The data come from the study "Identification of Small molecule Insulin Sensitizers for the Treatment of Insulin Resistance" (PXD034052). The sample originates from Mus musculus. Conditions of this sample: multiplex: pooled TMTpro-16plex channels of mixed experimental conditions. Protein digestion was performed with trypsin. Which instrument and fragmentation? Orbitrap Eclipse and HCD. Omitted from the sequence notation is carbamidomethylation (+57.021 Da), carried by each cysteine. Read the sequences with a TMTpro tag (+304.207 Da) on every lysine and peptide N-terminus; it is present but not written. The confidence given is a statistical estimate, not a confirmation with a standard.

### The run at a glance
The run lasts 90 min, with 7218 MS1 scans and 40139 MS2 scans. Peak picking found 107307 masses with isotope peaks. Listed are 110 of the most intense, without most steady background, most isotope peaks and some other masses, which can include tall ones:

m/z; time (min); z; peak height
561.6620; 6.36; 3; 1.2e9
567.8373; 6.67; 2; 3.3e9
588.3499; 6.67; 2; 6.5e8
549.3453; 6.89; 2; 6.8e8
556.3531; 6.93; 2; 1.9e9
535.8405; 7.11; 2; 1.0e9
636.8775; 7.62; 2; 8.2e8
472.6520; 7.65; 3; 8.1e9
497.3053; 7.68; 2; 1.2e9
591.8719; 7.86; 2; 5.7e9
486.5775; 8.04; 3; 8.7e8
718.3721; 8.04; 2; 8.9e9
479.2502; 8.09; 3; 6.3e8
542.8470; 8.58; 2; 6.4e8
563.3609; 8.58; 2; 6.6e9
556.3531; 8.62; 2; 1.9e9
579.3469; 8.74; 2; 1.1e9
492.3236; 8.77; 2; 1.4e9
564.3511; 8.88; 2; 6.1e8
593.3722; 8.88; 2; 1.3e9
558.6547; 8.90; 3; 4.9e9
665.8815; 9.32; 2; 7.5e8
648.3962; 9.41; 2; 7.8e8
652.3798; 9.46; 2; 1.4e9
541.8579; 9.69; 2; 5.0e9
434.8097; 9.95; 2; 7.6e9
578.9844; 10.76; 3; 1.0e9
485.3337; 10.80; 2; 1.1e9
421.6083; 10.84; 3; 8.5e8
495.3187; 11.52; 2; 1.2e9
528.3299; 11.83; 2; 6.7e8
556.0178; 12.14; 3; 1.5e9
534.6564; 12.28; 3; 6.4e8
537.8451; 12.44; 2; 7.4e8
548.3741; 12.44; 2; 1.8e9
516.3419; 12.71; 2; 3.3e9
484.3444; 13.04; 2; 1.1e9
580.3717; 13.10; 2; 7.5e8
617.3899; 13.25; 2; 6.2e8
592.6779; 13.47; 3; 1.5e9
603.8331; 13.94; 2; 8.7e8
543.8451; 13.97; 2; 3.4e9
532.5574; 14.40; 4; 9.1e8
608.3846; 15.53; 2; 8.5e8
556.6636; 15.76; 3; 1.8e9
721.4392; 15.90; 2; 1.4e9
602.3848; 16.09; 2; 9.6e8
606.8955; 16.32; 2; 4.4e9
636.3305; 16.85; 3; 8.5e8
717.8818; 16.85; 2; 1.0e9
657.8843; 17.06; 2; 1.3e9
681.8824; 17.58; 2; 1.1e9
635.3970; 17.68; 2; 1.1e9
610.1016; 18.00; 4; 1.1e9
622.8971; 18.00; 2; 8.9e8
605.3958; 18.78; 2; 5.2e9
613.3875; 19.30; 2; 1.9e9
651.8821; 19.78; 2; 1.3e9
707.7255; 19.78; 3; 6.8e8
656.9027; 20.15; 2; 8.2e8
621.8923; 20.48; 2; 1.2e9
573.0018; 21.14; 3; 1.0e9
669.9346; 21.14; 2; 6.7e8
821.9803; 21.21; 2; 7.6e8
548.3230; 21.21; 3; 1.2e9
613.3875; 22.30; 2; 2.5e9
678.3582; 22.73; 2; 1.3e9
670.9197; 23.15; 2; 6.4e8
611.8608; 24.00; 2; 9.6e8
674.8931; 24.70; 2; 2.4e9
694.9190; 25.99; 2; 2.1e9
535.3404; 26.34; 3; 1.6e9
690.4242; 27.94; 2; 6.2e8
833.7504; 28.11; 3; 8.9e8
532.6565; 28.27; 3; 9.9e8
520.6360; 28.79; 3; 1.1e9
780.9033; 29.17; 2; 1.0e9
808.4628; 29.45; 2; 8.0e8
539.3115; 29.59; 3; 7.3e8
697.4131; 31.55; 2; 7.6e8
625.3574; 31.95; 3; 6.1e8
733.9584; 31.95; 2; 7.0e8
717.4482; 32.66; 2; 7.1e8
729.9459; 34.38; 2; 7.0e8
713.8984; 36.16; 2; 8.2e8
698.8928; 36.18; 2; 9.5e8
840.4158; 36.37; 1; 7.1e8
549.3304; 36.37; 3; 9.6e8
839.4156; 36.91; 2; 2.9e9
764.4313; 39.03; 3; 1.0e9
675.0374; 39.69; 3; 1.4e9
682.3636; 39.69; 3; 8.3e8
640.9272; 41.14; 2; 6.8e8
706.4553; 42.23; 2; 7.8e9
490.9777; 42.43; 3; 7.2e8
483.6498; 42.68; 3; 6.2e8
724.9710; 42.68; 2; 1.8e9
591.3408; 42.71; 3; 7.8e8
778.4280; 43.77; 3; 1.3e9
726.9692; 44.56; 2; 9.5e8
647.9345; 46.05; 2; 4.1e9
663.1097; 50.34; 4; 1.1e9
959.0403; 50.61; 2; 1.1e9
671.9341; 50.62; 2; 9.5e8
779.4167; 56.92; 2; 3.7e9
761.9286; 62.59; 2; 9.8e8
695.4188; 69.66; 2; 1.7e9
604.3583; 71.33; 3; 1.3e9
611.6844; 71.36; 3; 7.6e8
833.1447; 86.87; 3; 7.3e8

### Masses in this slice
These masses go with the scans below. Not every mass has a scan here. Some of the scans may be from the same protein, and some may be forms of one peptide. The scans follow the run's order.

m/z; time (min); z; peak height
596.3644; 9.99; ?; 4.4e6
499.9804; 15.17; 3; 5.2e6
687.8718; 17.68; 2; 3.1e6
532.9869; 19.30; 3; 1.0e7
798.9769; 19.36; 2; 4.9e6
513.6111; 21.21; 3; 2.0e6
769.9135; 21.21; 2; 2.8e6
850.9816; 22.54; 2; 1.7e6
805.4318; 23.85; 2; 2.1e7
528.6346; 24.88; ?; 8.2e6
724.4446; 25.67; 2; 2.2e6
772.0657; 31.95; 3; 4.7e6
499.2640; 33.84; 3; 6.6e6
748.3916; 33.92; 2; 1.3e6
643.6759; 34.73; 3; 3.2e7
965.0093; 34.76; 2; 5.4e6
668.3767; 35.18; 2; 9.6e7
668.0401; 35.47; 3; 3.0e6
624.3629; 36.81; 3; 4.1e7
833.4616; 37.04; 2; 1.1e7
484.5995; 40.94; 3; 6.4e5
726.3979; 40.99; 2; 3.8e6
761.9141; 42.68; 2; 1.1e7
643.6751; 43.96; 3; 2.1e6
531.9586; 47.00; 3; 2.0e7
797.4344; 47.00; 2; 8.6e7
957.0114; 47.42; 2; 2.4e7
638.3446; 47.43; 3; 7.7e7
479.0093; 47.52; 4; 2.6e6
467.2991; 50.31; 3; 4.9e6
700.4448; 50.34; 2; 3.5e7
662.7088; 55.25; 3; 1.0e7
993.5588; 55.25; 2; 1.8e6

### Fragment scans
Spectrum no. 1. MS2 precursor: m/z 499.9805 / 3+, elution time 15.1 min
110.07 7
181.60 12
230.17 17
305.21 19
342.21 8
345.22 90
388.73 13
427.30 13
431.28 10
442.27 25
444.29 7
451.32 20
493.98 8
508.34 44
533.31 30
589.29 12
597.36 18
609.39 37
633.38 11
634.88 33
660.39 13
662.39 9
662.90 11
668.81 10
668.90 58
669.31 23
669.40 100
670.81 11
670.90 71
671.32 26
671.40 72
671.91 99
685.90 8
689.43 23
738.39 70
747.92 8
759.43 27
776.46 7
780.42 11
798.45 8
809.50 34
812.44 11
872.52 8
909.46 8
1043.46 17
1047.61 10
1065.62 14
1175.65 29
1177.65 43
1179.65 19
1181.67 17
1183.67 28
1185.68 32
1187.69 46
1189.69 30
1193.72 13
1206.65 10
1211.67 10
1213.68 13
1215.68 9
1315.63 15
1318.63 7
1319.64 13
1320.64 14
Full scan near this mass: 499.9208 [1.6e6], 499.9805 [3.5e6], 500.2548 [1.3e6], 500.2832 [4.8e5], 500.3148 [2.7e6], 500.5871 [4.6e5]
Leading candidate: RLDSLTGK
Confidence: 0.99
Close rivals: -
Fragment matches:
m/z 451.32: y(1)
m/z 508.34: y(2)
m/z 609.39: y(3)
m/z 809.50: y(5)
m/z 689.43: b(3)
m/z 345.22: b(3)^2
m/z 776.46: b(4)
m/z 388.73: b(4)^2
m/z 1047.61: b(7)
m/z 759.43: b(4)-NH3
m/z 872.52: b(5)-NH3
m/z 493.98: prec-H2O^3
m/z 305.21: intact tag

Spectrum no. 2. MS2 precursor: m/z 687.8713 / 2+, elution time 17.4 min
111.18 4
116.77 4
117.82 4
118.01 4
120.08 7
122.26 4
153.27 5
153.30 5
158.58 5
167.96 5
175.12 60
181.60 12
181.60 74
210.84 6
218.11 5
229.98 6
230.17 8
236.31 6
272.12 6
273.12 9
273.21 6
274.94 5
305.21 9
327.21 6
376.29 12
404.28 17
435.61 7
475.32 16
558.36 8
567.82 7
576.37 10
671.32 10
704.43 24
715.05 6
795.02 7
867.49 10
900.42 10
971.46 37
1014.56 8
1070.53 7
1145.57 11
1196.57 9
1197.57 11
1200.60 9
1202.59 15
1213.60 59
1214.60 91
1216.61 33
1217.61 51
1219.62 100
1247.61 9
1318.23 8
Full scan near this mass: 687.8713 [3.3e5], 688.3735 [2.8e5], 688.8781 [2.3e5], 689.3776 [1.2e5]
Leading candidate: VATQYFADR
Confidence: 0.99
Close rivals: -
Fragment matches:
m/z 175.12: y(1)
m/z 671.32: y(5)
m/z 900.42: y(7)
m/z 971.46: y(8)
m/z 404.28: b(1)
m/z 475.32: b(2)
m/z 576.37: b(3)
m/z 704.43: b(4)
m/z 867.49: b(5)
m/z 1014.56: b(6)
m/z 273.12: y(2)-NH3
m/z 558.36: b(3)-H2O
m/z 376.29: a(1)
m/z 120.08: imm. F
m/z 305.21: intact tag

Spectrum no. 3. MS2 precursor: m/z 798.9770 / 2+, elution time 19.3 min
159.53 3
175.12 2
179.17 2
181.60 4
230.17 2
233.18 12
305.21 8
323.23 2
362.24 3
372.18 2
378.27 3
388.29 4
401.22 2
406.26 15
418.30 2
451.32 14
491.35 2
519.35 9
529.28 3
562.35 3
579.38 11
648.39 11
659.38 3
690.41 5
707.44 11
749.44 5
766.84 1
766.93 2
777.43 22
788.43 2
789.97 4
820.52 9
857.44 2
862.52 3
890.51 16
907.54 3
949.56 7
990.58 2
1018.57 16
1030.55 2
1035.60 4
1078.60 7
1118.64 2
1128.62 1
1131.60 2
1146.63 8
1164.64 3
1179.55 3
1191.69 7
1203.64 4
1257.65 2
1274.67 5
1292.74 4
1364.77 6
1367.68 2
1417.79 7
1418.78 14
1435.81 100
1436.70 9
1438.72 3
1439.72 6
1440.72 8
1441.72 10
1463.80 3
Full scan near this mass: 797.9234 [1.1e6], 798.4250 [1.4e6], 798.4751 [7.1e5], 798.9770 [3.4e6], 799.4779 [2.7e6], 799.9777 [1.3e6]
Leading candidate: TIEELQQK
Confidence: 0.99
Close rivals: -
Fragment matches:
m/z 451.32: y(1)
m/z 579.38: y(2)
m/z 707.44: y(3)
m/z 820.52: y(4)
m/z 949.56: y(5)
m/z 1078.60: y(6)
m/z 1191.69: y(7)
m/z 406.26: b(1)
m/z 519.35: b(2)
m/z 648.39: b(3)
m/z 777.43: b(4)
m/z 890.51: b(5)
m/z 1018.57: b(6)
m/z 1146.63: b(7)
m/z 562.35: y(2)-NH3
m/z 690.41: y(3)-NH3
m/z 1128.62: b(7)-H2O
m/z 378.27: a(1)
m/z 491.35: a(2)
m/z 749.44: a(4)
m/z 862.52: a(5)
m/z 990.58: a(6)
m/z 1118.64: a(7)
m/z 789.97: prec-H2O^2
m/z 372.18: int. IEE
m/z 305.21: intact tag

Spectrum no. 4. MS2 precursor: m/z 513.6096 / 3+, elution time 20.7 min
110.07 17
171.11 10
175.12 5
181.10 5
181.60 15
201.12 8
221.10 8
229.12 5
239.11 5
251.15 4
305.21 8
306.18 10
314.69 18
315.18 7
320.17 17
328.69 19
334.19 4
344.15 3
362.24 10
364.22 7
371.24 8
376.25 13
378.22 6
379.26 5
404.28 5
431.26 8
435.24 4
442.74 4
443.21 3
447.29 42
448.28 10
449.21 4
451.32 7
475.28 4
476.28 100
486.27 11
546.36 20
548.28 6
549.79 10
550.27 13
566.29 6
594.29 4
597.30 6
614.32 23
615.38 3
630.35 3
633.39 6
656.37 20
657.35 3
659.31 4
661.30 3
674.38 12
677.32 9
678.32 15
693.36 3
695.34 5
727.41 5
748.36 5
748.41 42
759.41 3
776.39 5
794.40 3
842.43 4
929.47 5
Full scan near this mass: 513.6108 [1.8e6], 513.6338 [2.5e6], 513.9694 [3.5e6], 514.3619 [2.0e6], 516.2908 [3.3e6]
Leading candidate: AAVSDIQDLM[Oxidation]R
Confidence: 0.99
Close rivals: -
Fragment matches:
m/z 175.12: y(1)
m/z 435.24: y(3)
m/z 550.27: y(4)
m/z 678.32: y(5)
m/z 376.25: b(1)
m/z 447.29: b(2)
m/z 546.36: b(3)
m/z 633.39: b(4)
m/z 748.41: b(5)
m/z 371.24: y(3)-CH4SO
m/z 486.27: y(4)-CH4SO
m/z 614.32: y(5)-CH4SO
m/z 661.30: y(5)-NH3
m/z 727.41: y(6)-CH4SO
m/z 842.43: y(7)-CH4SO
m/z 929.47: y(8)-CH4SO
m/z 615.38: b(4)-H2O
m/z 305.21: intact tag

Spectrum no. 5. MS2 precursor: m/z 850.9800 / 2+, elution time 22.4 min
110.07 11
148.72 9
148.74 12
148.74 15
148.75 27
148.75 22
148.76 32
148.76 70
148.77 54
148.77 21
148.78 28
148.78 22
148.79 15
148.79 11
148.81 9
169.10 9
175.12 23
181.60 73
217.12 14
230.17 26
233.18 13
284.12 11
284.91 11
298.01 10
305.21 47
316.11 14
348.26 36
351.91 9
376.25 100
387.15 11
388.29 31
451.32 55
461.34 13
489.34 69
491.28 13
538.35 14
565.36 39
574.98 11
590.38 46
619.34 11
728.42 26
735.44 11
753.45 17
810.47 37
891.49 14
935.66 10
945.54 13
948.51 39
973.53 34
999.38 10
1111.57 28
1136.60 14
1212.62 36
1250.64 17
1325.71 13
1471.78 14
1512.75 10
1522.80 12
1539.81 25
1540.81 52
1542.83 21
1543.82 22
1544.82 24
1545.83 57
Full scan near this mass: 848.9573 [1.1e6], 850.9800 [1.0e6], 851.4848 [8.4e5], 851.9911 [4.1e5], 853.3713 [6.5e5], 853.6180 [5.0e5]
Leading candidate: AITYGYYNK
Confidence: 0.99
Close rivals: -
Fragment matches:
m/z 451.32: y(1)
m/z 565.36: y(2)
m/z 728.42: y(3)
m/z 891.49: y(4)
m/z 948.51: y(5)
m/z 1111.57: y(6)
m/z 1212.62: y(7)
m/z 1325.71: y(8)
m/z 376.25: b(1)
m/z 489.34: b(2)
m/z 590.38: b(3)
m/z 753.45: b(4)
m/z 810.47: b(5)
m/z 973.53: b(6)
m/z 1136.60: b(7)
m/z 1250.64: b(8)
m/z 735.44: b(4)-H2O
m/z 348.26: a(1)
m/z 461.34: a(2)
m/z 945.54: a(6)
m/z 305.21: intact tag

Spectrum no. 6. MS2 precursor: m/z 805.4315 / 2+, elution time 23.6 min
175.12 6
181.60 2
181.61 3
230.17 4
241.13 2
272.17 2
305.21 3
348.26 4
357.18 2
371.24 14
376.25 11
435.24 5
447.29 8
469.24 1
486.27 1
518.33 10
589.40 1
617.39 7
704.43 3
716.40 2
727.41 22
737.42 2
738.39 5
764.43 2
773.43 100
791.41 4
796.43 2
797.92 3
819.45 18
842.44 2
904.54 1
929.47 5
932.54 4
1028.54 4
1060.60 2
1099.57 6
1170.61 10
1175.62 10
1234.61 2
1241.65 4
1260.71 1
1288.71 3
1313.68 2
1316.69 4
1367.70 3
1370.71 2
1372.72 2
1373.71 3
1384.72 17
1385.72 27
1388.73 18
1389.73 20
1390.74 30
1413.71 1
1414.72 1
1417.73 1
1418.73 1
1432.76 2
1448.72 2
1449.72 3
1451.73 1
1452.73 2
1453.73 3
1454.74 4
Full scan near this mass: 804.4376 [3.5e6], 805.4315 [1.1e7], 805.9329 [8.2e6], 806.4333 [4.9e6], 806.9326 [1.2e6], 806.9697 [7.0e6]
Compared with scan 4, this peptide measures about 71.04 Da heavier. Shared peaks include that scan's b(1), b(2), y(1) and y(3). Moved by the same mass: scan 4's b(3) to 617.39 (b(4) here), b(4) to 704.43 (b(5) here), b(5) to 819.45 (b(6) here).
Leading candidate: AAAVSDIQDLM[Oxidation]R
Confidence: 0.99
Close rivals: -
Fragment matches:
m/z 175.12: y(1)
m/z 435.24: y(3)
m/z 791.41: y(6)
m/z 1234.61: y(11)
m/z 376.25: b(1)
m/z 447.29: b(2)
m/z 518.33: b(3)
m/z 617.39: b(4)
m/z 704.43: b(5)
m/z 819.45: b(6)
m/z 932.54: b(7)
m/z 1060.60: b(8)
m/z 1175.62: b(9)
m/z 1288.71: b(10)
m/z 371.24: y(3)-CH4SO
m/z 486.27: y(4)-CH4SO
m/z 727.41: y(6)-CH4SO
m/z 842.44: y(7)-CH4SO
m/z 929.47: y(8)-CH4SO
m/z 1028.54: y(9)-CH4SO
m/z 1099.57: y(10)-CH4SO
m/z 1170.61: y(11)-CH4SO
m/z 1417.73: b(11)-H2O
m/z 348.26: a(1)
m/z 589.40: a(4)
m/z 904.54: a(7)
m/z 1260.71: a(10)
m/z 773.43: prec-CH4SO^2
m/z 796.43: prec-H2O^2
m/z 357.18: int. DIQ
m/z 305.21: intact tag
m/z 1418.73: b(11)-H2O 13C

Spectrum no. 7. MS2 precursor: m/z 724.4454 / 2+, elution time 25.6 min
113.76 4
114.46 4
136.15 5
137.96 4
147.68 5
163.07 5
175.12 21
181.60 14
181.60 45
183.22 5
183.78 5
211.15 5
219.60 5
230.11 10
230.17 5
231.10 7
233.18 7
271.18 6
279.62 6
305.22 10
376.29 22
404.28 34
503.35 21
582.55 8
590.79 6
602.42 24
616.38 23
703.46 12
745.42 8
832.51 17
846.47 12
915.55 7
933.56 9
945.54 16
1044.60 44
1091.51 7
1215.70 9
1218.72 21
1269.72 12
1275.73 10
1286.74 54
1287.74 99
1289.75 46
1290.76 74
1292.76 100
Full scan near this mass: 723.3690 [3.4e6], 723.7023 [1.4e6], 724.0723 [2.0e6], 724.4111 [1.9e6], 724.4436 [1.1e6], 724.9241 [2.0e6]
Leading candidate: VVVTETQVIR
Confidence: 0.99
Close rivals: -
Fragment matches:
m/z 175.12: y(1)
m/z 616.38: y(5)
m/z 745.42: y(6)
m/z 846.47: y(7)
m/z 945.54: y(8)
m/z 1044.60: y(9)
m/z 404.28: b(1)
m/z 503.35: b(2)
m/z 602.42: b(3)
m/z 703.46: b(4)
m/z 832.51: b(5)
m/z 933.56: b(6)
m/z 271.18: y(2)-NH3
m/z 915.55: b(6)-H2O
m/z 376.29: a(1)
m/z 305.22: intact tag

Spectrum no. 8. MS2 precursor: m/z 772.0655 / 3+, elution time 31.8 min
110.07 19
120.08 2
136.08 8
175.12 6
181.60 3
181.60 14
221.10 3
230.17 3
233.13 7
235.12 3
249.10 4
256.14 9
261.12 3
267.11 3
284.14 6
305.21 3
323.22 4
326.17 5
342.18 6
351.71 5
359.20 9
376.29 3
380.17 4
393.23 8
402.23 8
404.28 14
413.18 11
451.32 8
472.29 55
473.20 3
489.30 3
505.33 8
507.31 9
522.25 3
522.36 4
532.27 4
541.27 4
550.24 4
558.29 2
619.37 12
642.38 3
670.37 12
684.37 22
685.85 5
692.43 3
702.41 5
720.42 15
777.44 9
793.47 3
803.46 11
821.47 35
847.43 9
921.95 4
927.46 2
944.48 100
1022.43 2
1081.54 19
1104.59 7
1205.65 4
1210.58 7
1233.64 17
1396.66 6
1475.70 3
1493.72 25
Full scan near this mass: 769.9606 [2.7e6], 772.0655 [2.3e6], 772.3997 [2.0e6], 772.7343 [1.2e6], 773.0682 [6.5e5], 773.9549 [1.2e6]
Leading candidate: VTNTTPWEHPYPDLPSR
Confidence: 0.99
Close rivals: -
Fragment matches:
m/z 175.12: y(1)
m/z 359.20: y(3)
m/z 472.29: y(4)
m/z 684.37: y(6)
m/z 847.43: y(7)
m/z 944.48: y(8)
m/z 1081.54: y(9)
m/z 541.27: y(9)^2
m/z 1210.58: y(10)
m/z 1396.66: y(11)
m/z 1493.72: y(12)
m/z 404.28: b(1)
m/z 505.33: b(2)
m/z 619.37: b(3)
m/z 720.42: b(4)
m/z 821.47: b(5)
m/z 1104.59: b(7)
m/z 1233.64: b(8)
m/z 685.85: b(9)^2
m/z 921.95: b(13)^2
m/z 342.18: y(3)-NH3
m/z 927.46: y(8)-NH3
m/z 532.27: y(9)-H2O^2
m/z 1475.70: y(12)-H2O
m/z 702.41: b(4)-H2O
m/z 803.46: b(5)-H2O
m/z 376.29: a(1)
m/z 692.43: a(4)
m/z 793.47: a(5)
m/z 1205.65: a(8)
m/z 233.13: int. PY-CO
m/z 235.12: int. HP
m/z 249.10: int. EH-H2O
m/z 256.14: int. PW-CO
m/z 261.12: int. PY
m/z 267.11: int. EH
m/z 284.14: int. PW
m/z 326.17: int. PDL
m/z 413.18: int. PWE
m/z 473.20: int. PYPD
m/z 550.24: int. PWEH
m/z 110.07: imm. H
m/z 136.08: imm. Y
m/z 305.21: intact tag

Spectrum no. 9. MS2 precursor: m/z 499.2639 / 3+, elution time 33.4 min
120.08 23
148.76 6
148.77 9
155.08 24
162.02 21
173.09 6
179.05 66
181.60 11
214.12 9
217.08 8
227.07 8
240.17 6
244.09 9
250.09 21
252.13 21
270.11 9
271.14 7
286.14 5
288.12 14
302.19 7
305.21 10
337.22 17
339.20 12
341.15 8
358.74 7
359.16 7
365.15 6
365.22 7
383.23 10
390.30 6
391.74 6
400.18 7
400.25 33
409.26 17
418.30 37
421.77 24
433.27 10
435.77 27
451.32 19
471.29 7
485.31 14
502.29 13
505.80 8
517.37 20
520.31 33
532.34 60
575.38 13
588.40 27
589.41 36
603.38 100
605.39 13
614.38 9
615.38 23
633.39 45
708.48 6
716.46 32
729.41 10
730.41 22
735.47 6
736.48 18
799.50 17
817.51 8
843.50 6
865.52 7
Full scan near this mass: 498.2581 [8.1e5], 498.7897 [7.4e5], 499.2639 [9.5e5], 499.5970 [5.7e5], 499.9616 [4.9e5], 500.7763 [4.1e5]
Leading candidate: INALTAASEAAC
Confidence: 0.99
Close rivals: -
Fragment matches:
m/z 179.05: y(1)
m/z 250.09: y(2)
m/z 418.30: b(1)
m/z 532.34: b(2)
m/z 603.38: b(3)
m/z 716.46: b(4)
m/z 817.51: b(5)
m/z 799.50: b(5)-H2O
m/z 390.30: a(1)
m/z 575.38: a(3)
m/z 270.11: int. ASE-H2O
m/z 288.12: int. ASE
m/z 359.16: int. AASE
m/z 305.21: intact tag

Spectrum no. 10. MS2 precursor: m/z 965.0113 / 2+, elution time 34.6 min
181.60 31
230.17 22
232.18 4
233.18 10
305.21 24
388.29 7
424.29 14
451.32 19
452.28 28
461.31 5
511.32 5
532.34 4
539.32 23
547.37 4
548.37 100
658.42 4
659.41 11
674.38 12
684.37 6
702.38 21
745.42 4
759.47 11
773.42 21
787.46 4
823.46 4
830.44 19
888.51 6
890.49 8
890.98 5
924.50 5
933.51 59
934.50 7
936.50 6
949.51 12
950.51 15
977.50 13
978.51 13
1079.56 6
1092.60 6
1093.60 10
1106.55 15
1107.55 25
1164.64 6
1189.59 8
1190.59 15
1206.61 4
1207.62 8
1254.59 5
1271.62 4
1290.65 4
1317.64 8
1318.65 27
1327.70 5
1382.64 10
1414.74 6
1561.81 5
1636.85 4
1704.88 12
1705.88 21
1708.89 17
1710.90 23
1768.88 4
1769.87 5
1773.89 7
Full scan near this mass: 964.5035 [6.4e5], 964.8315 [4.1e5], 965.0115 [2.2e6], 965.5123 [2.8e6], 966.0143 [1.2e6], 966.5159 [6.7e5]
Leading candidate: FSYAGFEM[Oxidation]QPK
Confidence: 0.99
Close rivals: -
Fragment matches:
m/z 451.32: y(1)
m/z 548.37: y(2)
m/z 823.46: y(4)
m/z 452.28: b(1)
m/z 539.32: b(2)
m/z 702.38: b(3)
m/z 773.42: b(4)
m/z 830.44: b(5)
m/z 977.50: b(6)
m/z 1106.55: b(7)
m/z 658.42: y(3)-H2O
m/z 659.41: y(3)-NH3
m/z 759.47: y(4)-CH4SO
m/z 888.51: y(5)-CH4SO
m/z 934.50: y(5)-H2O
m/z 1092.60: y(7)-CH4SO
m/z 684.37: b(3)-H2O
m/z 1189.59: b(8)-CH4SO
m/z 1317.64: b(9)-CH4SO
m/z 424.29: a(1)
m/z 511.32: a(2)
m/z 674.38: a(3)
m/z 745.42: a(4)
m/z 949.51: a(6)
m/z 305.21: intact tag
m/z 978.51: b(6) 13C

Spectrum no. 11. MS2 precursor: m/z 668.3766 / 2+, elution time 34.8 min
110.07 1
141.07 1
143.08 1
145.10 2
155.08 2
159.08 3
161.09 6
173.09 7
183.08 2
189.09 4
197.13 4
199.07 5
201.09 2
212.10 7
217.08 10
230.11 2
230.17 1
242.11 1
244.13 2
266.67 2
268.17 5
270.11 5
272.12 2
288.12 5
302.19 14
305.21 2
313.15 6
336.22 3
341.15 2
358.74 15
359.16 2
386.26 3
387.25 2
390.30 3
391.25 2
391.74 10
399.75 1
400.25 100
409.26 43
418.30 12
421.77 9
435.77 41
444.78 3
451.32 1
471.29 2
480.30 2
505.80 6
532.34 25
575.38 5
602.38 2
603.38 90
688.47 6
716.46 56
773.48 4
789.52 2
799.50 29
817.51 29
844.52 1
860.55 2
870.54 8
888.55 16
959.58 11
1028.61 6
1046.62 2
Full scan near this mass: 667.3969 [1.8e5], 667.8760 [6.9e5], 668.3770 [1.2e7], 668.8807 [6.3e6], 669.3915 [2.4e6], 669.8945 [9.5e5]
Against scan 9, the neutral mass is about 160.03 Da lighter. Recurring here: scan 9's b(1), b(2), b(3), b(4) and b(5).
Leading candidate: INALTAASEAA
Confidence: 0.99
Close rivals: -
Fragment matches:
m/z 161.09: y(2)
m/z 418.30: b(1)
m/z 532.34: b(2)
m/z 603.38: b(3)
m/z 716.46: b(4)
m/z 817.51: b(5)
m/z 888.55: b(6)
m/z 959.58: b(7)
m/z 1046.62: b(8)
m/z 143.08: y(2)-H2O
m/z 272.12: y(3)-H2O
m/z 359.16: y(4)-H2O
m/z 799.50: b(5)-H2O
m/z 870.54: b(6)-H2O
m/z 1028.61: b(8)-H2O
m/z 390.30: a(1)
m/z 575.38: a(3)
m/z 688.47: a(4)
m/z 789.52: a(5)
m/z 860.55: a(6)
m/z 141.07: int. AS-H2O
m/z 145.10: int. TA-CO
m/z 155.08: int. TA-H2O
m/z 159.08: int. AS
m/z 173.09: int. TA
m/z 183.08: int. EA-H2O
m/z 189.09: int. SE-CO
m/z 199.07: int. SE-H2O
m/z 201.09: int. EA
m/z 212.10: int. AAS-H2O
m/z 217.08: int. SE
m/z 230.11: int. AAS
m/z 244.13: int. TAA
m/z 270.11: int. ASE-H2O
m/z 288.12: int. ASE
m/z 305.21: intact tag

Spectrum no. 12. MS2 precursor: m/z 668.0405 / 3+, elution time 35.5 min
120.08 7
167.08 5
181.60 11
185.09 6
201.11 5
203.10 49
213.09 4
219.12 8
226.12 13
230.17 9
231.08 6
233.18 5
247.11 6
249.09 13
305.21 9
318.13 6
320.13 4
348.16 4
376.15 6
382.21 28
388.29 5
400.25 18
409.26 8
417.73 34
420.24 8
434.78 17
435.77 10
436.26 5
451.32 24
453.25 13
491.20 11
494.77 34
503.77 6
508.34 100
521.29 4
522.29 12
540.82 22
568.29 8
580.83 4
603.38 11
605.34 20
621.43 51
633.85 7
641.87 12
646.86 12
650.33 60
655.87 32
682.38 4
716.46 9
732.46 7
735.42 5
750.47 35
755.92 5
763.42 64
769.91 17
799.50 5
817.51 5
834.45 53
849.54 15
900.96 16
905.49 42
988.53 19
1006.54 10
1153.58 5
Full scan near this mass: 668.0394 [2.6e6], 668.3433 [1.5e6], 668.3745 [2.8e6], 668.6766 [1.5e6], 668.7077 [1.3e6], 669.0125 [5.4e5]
Leading candidate: DTELAATM[Oxidation]VELGK
Confidence: 0.99
Close rivals: -
Fragment matches:
m/z 451.32: y(1)
m/z 508.34: y(2)
m/z 621.43: y(3)
m/z 750.47: y(4)
m/z 849.54: y(5)
m/z 420.24: b(1)
m/z 521.29: b(2)
m/z 650.33: b(3)
m/z 763.42: b(4)
m/z 834.45: b(5)
m/z 905.49: b(6)
m/z 1006.54: b(7)
m/z 1153.58: b(8)
m/z 732.46: y(4)-H2O
m/z 988.53: b(7)-H2O
m/z 735.42: a(4)
m/z 219.12: int. M[Oxidation]V-CO
m/z 231.08: int. TM[Oxidation]-H2O
m/z 247.11: int. M[Oxidation]V
m/z 249.09: int. TM[Oxidation]
m/z 320.13: int. ATM[Oxidation]
m/z 348.16: int. TM[Oxidation]V
m/z 376.15: int. M[Oxidation]VE
m/z 305.21: intact tag

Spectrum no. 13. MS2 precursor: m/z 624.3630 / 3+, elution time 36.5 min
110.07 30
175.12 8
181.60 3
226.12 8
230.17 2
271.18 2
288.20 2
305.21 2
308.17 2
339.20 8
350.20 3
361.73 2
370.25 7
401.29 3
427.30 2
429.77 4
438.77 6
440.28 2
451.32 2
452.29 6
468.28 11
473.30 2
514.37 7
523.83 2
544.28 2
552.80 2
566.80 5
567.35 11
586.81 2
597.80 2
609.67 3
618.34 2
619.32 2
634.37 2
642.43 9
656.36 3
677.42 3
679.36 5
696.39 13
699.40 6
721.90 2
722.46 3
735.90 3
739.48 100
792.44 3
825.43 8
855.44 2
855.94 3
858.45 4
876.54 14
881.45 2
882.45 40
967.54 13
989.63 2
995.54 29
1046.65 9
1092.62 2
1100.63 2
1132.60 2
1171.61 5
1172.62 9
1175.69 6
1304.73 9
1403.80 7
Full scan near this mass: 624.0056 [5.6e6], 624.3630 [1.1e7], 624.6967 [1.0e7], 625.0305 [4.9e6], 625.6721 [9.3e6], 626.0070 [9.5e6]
Leading candidate: YVEEGLHPQIIIR
Confidence: 0.99
Close rivals: -
Fragment matches:
m/z 175.12: y(1)
m/z 288.20: y(2)
m/z 401.29: y(3)
m/z 514.37: y(4)
m/z 642.43: y(5)
m/z 739.48: y(6)
m/z 370.25: y(6)^2
m/z 876.54: y(7)
m/z 438.77: y(7)^2
m/z 989.63: y(8)
m/z 1046.65: y(9)
m/z 523.83: y(9)^2
m/z 1175.69: y(10)
m/z 1304.73: y(11)
m/z 1403.80: y(12)
m/z 468.28: b(1)
m/z 567.35: b(2)
m/z 696.39: b(3)
m/z 825.43: b(4)
m/z 882.45: b(5)
m/z 995.54: b(6)
m/z 1132.60: b(7)
m/z 566.80: b(7)^2
m/z 679.36: b(9)^2
m/z 735.90: b(10)^2
m/z 792.44: b(11)^2
m/z 271.18: y(2)-NH3
m/z 722.46: y(6)-NH3
m/z 361.73: y(6)-NH3^2
m/z 440.28: a(1)
m/z 967.54: a(6)
m/z 226.12: int. PQ
m/z 308.17: int. GLH
m/z 339.20: int. PQI
m/z 452.29: int. PQII
m/z 110.07: imm. H
m/z 305.21: intact tag

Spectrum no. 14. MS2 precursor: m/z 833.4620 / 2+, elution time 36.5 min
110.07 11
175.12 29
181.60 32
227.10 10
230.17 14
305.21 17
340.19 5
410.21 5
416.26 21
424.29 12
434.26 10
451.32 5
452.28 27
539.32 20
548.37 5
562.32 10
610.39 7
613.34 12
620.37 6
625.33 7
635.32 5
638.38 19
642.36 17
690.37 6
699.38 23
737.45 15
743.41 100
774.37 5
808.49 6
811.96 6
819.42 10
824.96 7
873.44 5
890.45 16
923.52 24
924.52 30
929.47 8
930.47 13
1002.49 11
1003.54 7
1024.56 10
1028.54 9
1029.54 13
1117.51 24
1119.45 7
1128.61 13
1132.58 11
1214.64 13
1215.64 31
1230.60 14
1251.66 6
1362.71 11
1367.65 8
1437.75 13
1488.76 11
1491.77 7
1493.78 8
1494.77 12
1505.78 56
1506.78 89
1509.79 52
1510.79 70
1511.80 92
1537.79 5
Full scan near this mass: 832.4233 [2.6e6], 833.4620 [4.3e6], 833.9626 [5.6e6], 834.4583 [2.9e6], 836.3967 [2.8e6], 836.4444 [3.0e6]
Leading candidate: FSVVADTPELQR
Confidence: 0.99
Close rivals: -
Fragment matches:
m/z 175.12: y(1)
m/z 416.26: y(3)
m/z 642.36: y(5)
m/z 743.41: y(6)
m/z 929.47: y(8)
m/z 1028.54: y(9)
m/z 1214.64: y(11)
m/z 452.28: b(1)
m/z 539.32: b(2)
m/z 638.38: b(3)
m/z 737.45: b(4)
m/z 808.49: b(5)
m/z 923.52: b(6)
m/z 1024.56: b(7)
m/z 625.33: y(5)-NH3
m/z 620.37: b(3)-H2O
m/z 424.29: a(1)
m/z 610.39: a(3)
m/z 340.19: int. PEL
m/z 305.21: intact tag

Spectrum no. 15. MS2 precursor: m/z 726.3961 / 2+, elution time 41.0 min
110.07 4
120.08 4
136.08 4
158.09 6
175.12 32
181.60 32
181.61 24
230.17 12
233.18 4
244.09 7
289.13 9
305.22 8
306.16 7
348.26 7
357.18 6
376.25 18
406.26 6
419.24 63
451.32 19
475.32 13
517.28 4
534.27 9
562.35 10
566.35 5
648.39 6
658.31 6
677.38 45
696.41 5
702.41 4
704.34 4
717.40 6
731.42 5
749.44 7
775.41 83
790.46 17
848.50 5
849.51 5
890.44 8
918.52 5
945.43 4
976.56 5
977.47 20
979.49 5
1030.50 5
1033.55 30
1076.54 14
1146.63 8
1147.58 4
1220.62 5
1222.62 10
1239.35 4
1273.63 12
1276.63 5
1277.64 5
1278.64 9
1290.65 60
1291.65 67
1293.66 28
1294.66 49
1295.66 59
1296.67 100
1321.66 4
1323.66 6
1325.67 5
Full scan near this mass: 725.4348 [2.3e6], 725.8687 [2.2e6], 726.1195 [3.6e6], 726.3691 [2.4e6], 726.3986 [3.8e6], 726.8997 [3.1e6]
Against scan 6, the neutral mass is about 158.07 Da lighter. Shared peaks include scan 6's b(1) and y(1). Shifted by that mass: scan 6's y(11) to 1076.54 (y(9) here).
Leading candidate: AVSDIQDLMR
Confidence: 0.99
Close rivals: -
Fragment matches:
m/z 175.12: y(1)
m/z 306.16: y(2)
m/z 419.24: y(3)
m/z 534.27: y(4)
m/z 775.41: y(6)
m/z 890.44: y(7)
m/z 977.47: y(8)
m/z 1076.54: y(9)
m/z 376.25: b(1)
m/z 475.32: b(2)
m/z 562.35: b(3)
m/z 677.38: b(4)
m/z 790.46: b(5)
m/z 918.52: b(6)
m/z 1033.55: b(7)
m/z 1146.63: b(8)
m/z 158.09: y(1)-NH3
m/z 289.13: y(2)-NH3
m/z 348.26: a(1)
m/z 717.40: prec-H2O^2
m/z 357.18: int. DIQ
m/z 305.22: intact tag

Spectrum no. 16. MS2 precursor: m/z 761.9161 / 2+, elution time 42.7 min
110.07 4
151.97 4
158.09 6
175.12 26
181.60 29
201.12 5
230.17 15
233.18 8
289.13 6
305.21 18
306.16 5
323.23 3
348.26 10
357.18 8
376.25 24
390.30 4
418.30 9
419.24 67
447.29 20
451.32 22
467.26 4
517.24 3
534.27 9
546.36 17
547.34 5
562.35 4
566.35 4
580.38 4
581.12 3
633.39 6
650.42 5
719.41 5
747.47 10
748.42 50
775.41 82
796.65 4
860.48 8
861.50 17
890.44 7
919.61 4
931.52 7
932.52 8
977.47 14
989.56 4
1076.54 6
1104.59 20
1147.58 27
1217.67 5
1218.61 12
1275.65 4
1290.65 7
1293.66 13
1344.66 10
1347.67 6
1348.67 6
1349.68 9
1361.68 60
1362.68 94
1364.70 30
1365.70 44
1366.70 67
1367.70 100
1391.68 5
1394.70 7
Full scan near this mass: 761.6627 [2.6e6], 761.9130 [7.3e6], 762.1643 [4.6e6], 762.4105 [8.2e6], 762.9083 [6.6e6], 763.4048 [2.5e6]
Compared with scan 4, this peptide measures about 15.99 Da lighter. Recurring here: that scan's b(1), b(2), b(3), b(4), b(5) and y(1). Shifted by that mass: that scan's y(3) to 419.24, y(4) to 534.27.
Leading candidate: AAVSDIQDLMR
Confidence: 0.99
Close rivals: -
Fragment matches:
m/z 175.12: y(1)
m/z 306.16: y(2)
m/z 419.24: y(3)
m/z 534.27: y(4)
m/z 775.41: y(6)
m/z 890.44: y(7)
m/z 977.47: y(8)
m/z 1076.54: y(9)
m/z 1147.58: y(10)
m/z 376.25: b(1)
m/z 447.29: b(2)
m/z 546.36: b(3)
m/z 633.39: b(4)
m/z 748.42: b(5)
m/z 861.50: b(6)
m/z 989.56: b(7)
m/z 1104.59: b(8)
m/z 1217.67: b(9)
m/z 158.09: y(1)-NH3
m/z 289.13: y(2)-NH3
m/z 517.24: y(4)-NH3
m/z 348.26: a(1)
m/z 357.18: int. DIQ
m/z 305.21: intact tag

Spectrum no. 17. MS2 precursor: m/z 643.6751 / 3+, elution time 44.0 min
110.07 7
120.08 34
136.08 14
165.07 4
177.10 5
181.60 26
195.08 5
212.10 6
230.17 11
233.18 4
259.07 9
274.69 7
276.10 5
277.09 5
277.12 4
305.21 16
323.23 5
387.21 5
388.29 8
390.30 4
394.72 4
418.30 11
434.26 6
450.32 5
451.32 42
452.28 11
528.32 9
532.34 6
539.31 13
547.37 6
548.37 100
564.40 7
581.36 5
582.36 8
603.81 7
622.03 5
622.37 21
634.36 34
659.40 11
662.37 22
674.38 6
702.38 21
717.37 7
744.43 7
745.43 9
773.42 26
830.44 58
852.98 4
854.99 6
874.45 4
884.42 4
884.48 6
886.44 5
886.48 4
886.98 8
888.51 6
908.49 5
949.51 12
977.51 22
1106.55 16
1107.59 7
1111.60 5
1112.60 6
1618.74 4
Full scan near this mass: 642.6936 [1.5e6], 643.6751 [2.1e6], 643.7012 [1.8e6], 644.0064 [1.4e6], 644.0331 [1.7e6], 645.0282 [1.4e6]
Same neutral mass as scan 10, at another charge, but 9 min later. Shared peaks include that scan's b(2), b(3), b(4), b(5), b(6), b(7), y(1) and y(2).
Leading candidate: FSYAGFEM[Oxidation]QPK
Confidence: 0.99
Close rivals: -
Fragment matches:
m/z 451.32: y(1)
m/z 548.37: y(2)
m/z 274.69: y(2)^2
m/z 452.28: b(1)
m/z 539.31: b(2)
m/z 702.38: b(3)
m/z 773.42: b(4)
m/z 830.44: b(5)
m/z 977.51: b(6)
m/z 1106.55: b(7)
m/z 659.40: y(3)-NH3
m/z 888.51: y(5)-CH4SO
m/z 674.38: a(3)
m/z 949.51: a(6)
m/z 259.07: int. EM[Oxidation]-H2O
m/z 276.10: int. M[Oxidation]Q
m/z 277.09: int. EM[Oxidation]
m/z 277.12: int. FE
m/z 120.08: imm. F
m/z 136.08: imm. Y
m/z 305.21: intact tag

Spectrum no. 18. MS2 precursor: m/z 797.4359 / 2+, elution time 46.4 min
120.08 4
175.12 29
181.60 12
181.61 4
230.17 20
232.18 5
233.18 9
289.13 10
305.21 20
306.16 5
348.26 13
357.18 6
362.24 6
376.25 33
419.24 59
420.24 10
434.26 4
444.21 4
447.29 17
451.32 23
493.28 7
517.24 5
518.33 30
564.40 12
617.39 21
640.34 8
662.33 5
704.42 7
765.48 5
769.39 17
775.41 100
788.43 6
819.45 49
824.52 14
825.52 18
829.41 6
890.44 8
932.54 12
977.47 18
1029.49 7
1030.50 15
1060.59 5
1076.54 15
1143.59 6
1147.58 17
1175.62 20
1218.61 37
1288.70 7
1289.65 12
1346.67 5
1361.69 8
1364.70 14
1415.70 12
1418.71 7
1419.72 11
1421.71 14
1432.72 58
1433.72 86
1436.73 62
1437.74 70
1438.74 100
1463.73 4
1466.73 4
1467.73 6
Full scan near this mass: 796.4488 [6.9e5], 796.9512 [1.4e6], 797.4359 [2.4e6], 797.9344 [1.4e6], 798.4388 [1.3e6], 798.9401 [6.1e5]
Compared with scan 6, this peptide measures about 15.99 Da lighter. Recurring here: that scan's b(4), b(5), b(6), b(7), b(8), b(9), b(10) and y(1). Moved by the same mass: scan 6's y(3) to 419.24, y(6) to 775.41, y(11) to 1218.61.
Leading candidate: AAAVSDIQDLMR
Confidence: 0.99
Close rivals: -
Fragment matches:
m/z 175.12: y(1)
m/z 306.16: y(2)
m/z 419.24: y(3)
m/z 662.33: y(5)
m/z 775.41: y(6)
m/z 890.44: y(7)
m/z 977.47: y(8)
m/z 1076.54: y(9)
m/z 1147.58: y(10)
m/z 1218.61: y(11)
m/z 376.25: b(1)
m/z 447.29: b(2)
m/z 518.33: b(3)
m/z 617.39: b(4)
m/z 704.42: b(5)
m/z 819.45: b(6)
m/z 932.54: b(7)
m/z 1060.59: b(8)
m/z 1175.62: b(9)
m/z 1288.70: b(10)
m/z 289.13: y(2)-NH3
m/z 517.24: y(4)-NH3
m/z 348.26: a(1)
m/z 788.43: prec-H2O^2
m/z 357.18: int. DIQ
m/z 444.21: int. SDIQ
m/z 305.21: intact tag

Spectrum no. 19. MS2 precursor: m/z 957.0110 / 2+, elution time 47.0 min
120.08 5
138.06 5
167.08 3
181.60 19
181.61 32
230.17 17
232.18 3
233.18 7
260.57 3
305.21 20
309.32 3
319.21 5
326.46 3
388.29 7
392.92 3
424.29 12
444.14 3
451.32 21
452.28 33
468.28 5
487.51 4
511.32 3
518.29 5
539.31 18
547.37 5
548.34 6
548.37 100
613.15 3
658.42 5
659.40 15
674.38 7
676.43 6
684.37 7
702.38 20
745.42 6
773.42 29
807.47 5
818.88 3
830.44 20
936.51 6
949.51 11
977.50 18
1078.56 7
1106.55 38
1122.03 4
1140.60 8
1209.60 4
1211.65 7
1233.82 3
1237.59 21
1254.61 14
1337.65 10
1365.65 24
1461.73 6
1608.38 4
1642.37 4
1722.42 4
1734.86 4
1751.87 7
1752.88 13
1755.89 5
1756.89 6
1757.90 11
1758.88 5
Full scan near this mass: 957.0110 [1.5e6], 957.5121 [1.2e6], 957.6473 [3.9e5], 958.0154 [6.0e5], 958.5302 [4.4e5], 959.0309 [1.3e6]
Compared with scan 17, this peptide measures about 16.00 Da lighter. Recurring here: that scan's b(2), b(3), b(4), b(5), b(6), b(7), y(1) and y(2).
Leading candidate: FSYAGFEMQPK
Confidence: 0.99
Close rivals: -
Fragment matches:
m/z 451.32: y(1)
m/z 548.37: y(2)
m/z 676.43: y(3)
m/z 807.47: y(4)
m/z 936.51: y(5)
m/z 1140.60: y(7)
m/z 1211.65: y(8)
m/z 1461.73: y(10)
m/z 452.28: b(1)
m/z 539.31: b(2)
m/z 702.38: b(3)
m/z 773.42: b(4)
m/z 830.44: b(5)
m/z 977.50: b(6)
m/z 1106.55: b(7)
m/z 1237.59: b(8)
m/z 1365.65: b(9)
m/z 658.42: y(3)-H2O
m/z 659.40: y(3)-NH3
m/z 684.37: b(3)-H2O
m/z 424.29: a(1)
m/z 511.32: a(2)
m/z 674.38: a(3)
m/z 745.42: a(4)
m/z 949.51: a(6)
m/z 1078.56: a(7)
m/z 1209.60: a(8)
m/z 1337.65: a(9)
m/z 120.08: imm. F
m/z 305.21: intact tag

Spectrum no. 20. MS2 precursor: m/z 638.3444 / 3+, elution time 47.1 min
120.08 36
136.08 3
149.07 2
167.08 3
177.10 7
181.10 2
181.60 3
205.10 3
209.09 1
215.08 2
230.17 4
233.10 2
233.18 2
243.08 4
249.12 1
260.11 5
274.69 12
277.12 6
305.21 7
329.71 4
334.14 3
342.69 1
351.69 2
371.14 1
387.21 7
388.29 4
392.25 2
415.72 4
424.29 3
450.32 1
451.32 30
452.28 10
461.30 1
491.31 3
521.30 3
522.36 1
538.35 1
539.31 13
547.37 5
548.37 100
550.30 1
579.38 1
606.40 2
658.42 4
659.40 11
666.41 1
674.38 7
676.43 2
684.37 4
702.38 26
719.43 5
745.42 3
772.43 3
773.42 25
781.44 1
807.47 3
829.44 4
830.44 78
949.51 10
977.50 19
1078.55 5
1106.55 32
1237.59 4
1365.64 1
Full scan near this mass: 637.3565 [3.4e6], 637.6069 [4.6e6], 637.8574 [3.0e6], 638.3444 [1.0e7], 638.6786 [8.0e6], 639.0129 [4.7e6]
The same neutral mass as scan 19, in a different charge state and at about the same time. Recurring here: scan 19's b(6), b(7), b(8), b(9), y(1), y(2), y(3) and y(4).
Leading candidate: FSYAGFEMQPK
Confidence: 0.99
Close rivals: -
Fragment matches:
m/z 451.32: y(1)
m/z 548.37: y(2)
m/z 274.69: y(2)^2
m/z 676.43: y(3)
m/z 807.47: y(4)
m/z 452.28: b(1)
m/z 539.31: b(2)
m/z 702.38: b(3)
m/z 773.42: b(4)
m/z 830.44: b(5)
m/z 977.50: b(6)
m/z 1106.55: b(7)
m/z 1237.59: b(8)
m/z 1365.64: b(9)
m/z 658.42: y(3)-H2O
m/z 659.40: y(3)-NH3
m/z 521.30: b(2)-H2O
m/z 684.37: b(3)-H2O
m/z 424.29: a(1)
m/z 674.38: a(3)
m/z 745.42: a(4)
m/z 949.51: a(6)
m/z 1078.55: a(7)
m/z 177.10: int. GF-CO
m/z 205.10: int. GF
m/z 249.12: int. FE-CO
m/z 260.11: int. MQ
m/z 277.12: int. FE
m/z 334.14: int. GFE
m/z 120.08: imm. F
m/z 136.08: imm. Y
m/z 305.21: intact tag

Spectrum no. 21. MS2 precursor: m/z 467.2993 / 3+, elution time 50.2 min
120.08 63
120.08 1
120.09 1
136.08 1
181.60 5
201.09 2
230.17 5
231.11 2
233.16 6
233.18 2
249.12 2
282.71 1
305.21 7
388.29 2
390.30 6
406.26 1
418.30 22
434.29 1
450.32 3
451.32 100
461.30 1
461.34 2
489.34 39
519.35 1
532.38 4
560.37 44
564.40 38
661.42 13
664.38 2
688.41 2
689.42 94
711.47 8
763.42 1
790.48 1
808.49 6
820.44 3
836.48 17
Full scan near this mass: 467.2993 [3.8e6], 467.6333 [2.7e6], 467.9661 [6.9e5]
Leading candidate: LAAEFLK
Confidence: 0.99
Close rivals: -
Fragment matches:
m/z 451.32: y(1)
m/z 564.40: y(2)
m/z 282.71: y(2)^2
m/z 711.47: y(3)
m/z 418.30: b(1)
m/z 489.34: b(2)
m/z 560.37: b(3)
m/z 689.42: b(4)
m/z 836.48: b(5)
m/z 434.29: y(1)-NH3
m/z 390.30: a(1)
m/z 461.34: a(2)
m/z 532.38: a(3)
m/z 661.42: a(4)
m/z 808.49: a(5)
m/z 201.09: int. AE
m/z 120.08: imm. F
m/z 305.21: intact tag

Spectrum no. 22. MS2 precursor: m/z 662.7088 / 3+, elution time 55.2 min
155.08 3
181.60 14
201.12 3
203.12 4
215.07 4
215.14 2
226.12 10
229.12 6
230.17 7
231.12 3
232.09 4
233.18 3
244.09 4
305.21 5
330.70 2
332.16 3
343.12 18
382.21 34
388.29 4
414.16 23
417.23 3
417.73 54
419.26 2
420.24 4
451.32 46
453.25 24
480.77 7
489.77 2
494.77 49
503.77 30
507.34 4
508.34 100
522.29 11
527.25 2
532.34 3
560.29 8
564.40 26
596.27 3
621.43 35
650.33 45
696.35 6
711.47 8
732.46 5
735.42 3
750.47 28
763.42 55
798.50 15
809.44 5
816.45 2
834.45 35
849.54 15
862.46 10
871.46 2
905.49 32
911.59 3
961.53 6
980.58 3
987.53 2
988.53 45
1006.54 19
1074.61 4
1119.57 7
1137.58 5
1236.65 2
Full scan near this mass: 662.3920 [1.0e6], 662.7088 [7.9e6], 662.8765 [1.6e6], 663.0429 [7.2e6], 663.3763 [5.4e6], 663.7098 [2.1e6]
Compared with scan 12, this peptide measures about 16.00 Da lighter. Shared peaks include that scan's b(5), b(6), b(7), y(1), y(2), y(3), y(4) and y(5). Shifted by that mass: that scan's b(8) to 1137.58.
Leading candidate: DTELAATMVELGK
Confidence: 0.99
Close rivals: -
Fragment matches:
m/z 451.32: y(1)
m/z 508.34: y(2)
m/z 621.43: y(3)
m/z 750.47: y(4)
m/z 849.54: y(5)
m/z 980.58: y(6)
m/z 420.24: b(1)
m/z 650.33: b(3)
m/z 763.42: b(4)
m/z 834.45: b(5)
m/z 905.49: b(6)
m/z 1006.54: b(7)
m/z 1137.58: b(8)
m/z 1236.65: b(9)
m/z 732.46: y(4)-H2O
m/z 816.45: b(5)-H2O
m/z 988.53: b(7)-H2O
m/z 1119.57: b(8)-H2O
m/z 735.42: a(4)
m/z 201.12: int. VE-CO
m/z 203.12: int. MV-CO
m/z 229.12: int. VE
m/z 231.12: int. MV
m/z 332.16: int. TMV
m/z 305.21: intact tag

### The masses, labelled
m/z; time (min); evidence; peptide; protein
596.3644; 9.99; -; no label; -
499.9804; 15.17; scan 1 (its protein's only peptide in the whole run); RLDSLTGK; Rcbtb2 (rests on one peptide)
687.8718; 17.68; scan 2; VATQYFADR; Cct7
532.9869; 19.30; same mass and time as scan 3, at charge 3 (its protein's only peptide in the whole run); TIEELQQK; Krt31 (or a close relative), a contaminant (rests on one peptide)
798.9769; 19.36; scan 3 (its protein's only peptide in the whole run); TIEELQQK; Krt31 (or a close relative), a contaminant (rests on one peptide)
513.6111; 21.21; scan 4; AAVSDIQDLM[Oxidation]R; Psmd9
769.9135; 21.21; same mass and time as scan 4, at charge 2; AAVSDIQDLM[Oxidation]R; Psmd9
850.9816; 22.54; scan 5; AITYGYYNK; Dennd4c
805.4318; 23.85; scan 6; AAAVSDIQDLM[Oxidation]R; Psmd9
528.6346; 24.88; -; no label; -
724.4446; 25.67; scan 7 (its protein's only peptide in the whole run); VVVTETQVIR; Tubgcp5 (rests on one peptide)
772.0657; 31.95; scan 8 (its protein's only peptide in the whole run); VTNTTPWEHPYPDLPSR; Trim16 (rests on one peptide)
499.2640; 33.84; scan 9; INALTAASEAAC; Cct7
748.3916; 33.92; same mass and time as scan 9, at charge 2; INALTAASEAAC; Cct7
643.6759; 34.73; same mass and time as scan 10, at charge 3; FSYAGFEM[Oxidation]QPK; Cct7
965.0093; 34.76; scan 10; FSYAGFEM[Oxidation]QPK; Cct7
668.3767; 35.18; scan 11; INALTAASEAA; Cct7
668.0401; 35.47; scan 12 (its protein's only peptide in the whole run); DTELAATM[Oxidation]VELGK; Gipc1 (rests on one peptide)
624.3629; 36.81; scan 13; YVEEGLHPQIIIR; Cct7
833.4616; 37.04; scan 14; FSVVADTPELQR; Lasp1
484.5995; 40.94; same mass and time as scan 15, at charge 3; AVSDIQDLMR; Psmd9
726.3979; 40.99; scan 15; AVSDIQDLMR; Psmd9
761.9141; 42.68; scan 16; AAVSDIQDLMR; Psmd9
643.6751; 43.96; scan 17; FSYAGFEM[Oxidation]QPK; Cct7
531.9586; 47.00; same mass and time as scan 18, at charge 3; AAAVSDIQDLMR; Psmd9
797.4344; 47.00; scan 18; AAAVSDIQDLMR; Psmd9
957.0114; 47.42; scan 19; FSYAGFEMQPK; Cct7
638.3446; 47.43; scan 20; FSYAGFEMQPK; Cct7
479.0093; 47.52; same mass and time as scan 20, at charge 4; FSYAGFEMQPK; Cct7
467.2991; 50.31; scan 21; LAAEFLK; Cct7
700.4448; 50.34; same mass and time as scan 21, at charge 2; LAAEFLK; Cct7
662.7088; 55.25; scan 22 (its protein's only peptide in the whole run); DTELAATMVELGK; Gipc1 (rests on one peptide)
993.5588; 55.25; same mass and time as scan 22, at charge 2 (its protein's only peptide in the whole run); DTELAATMVELGK; Gipc1 (rests on one peptide)

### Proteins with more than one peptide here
- Scans 2, 9, 10, 11, 13, 17, 19, 20 and 21: 6 peptides of T-complex protein 1 subunit eta (Cct7, P80313). These scans cover residues 100-106, 111-123, 220-230, 298-306 and 500-511 of its 544 residues.
- Scans 4, 6, 15, 16 and 18: 3 peptides of 26S proteasome non-ATPase regulatory subunit 9 (Psmd9, Q9CR00). These scans cover residues 17-28 of its 222 residues.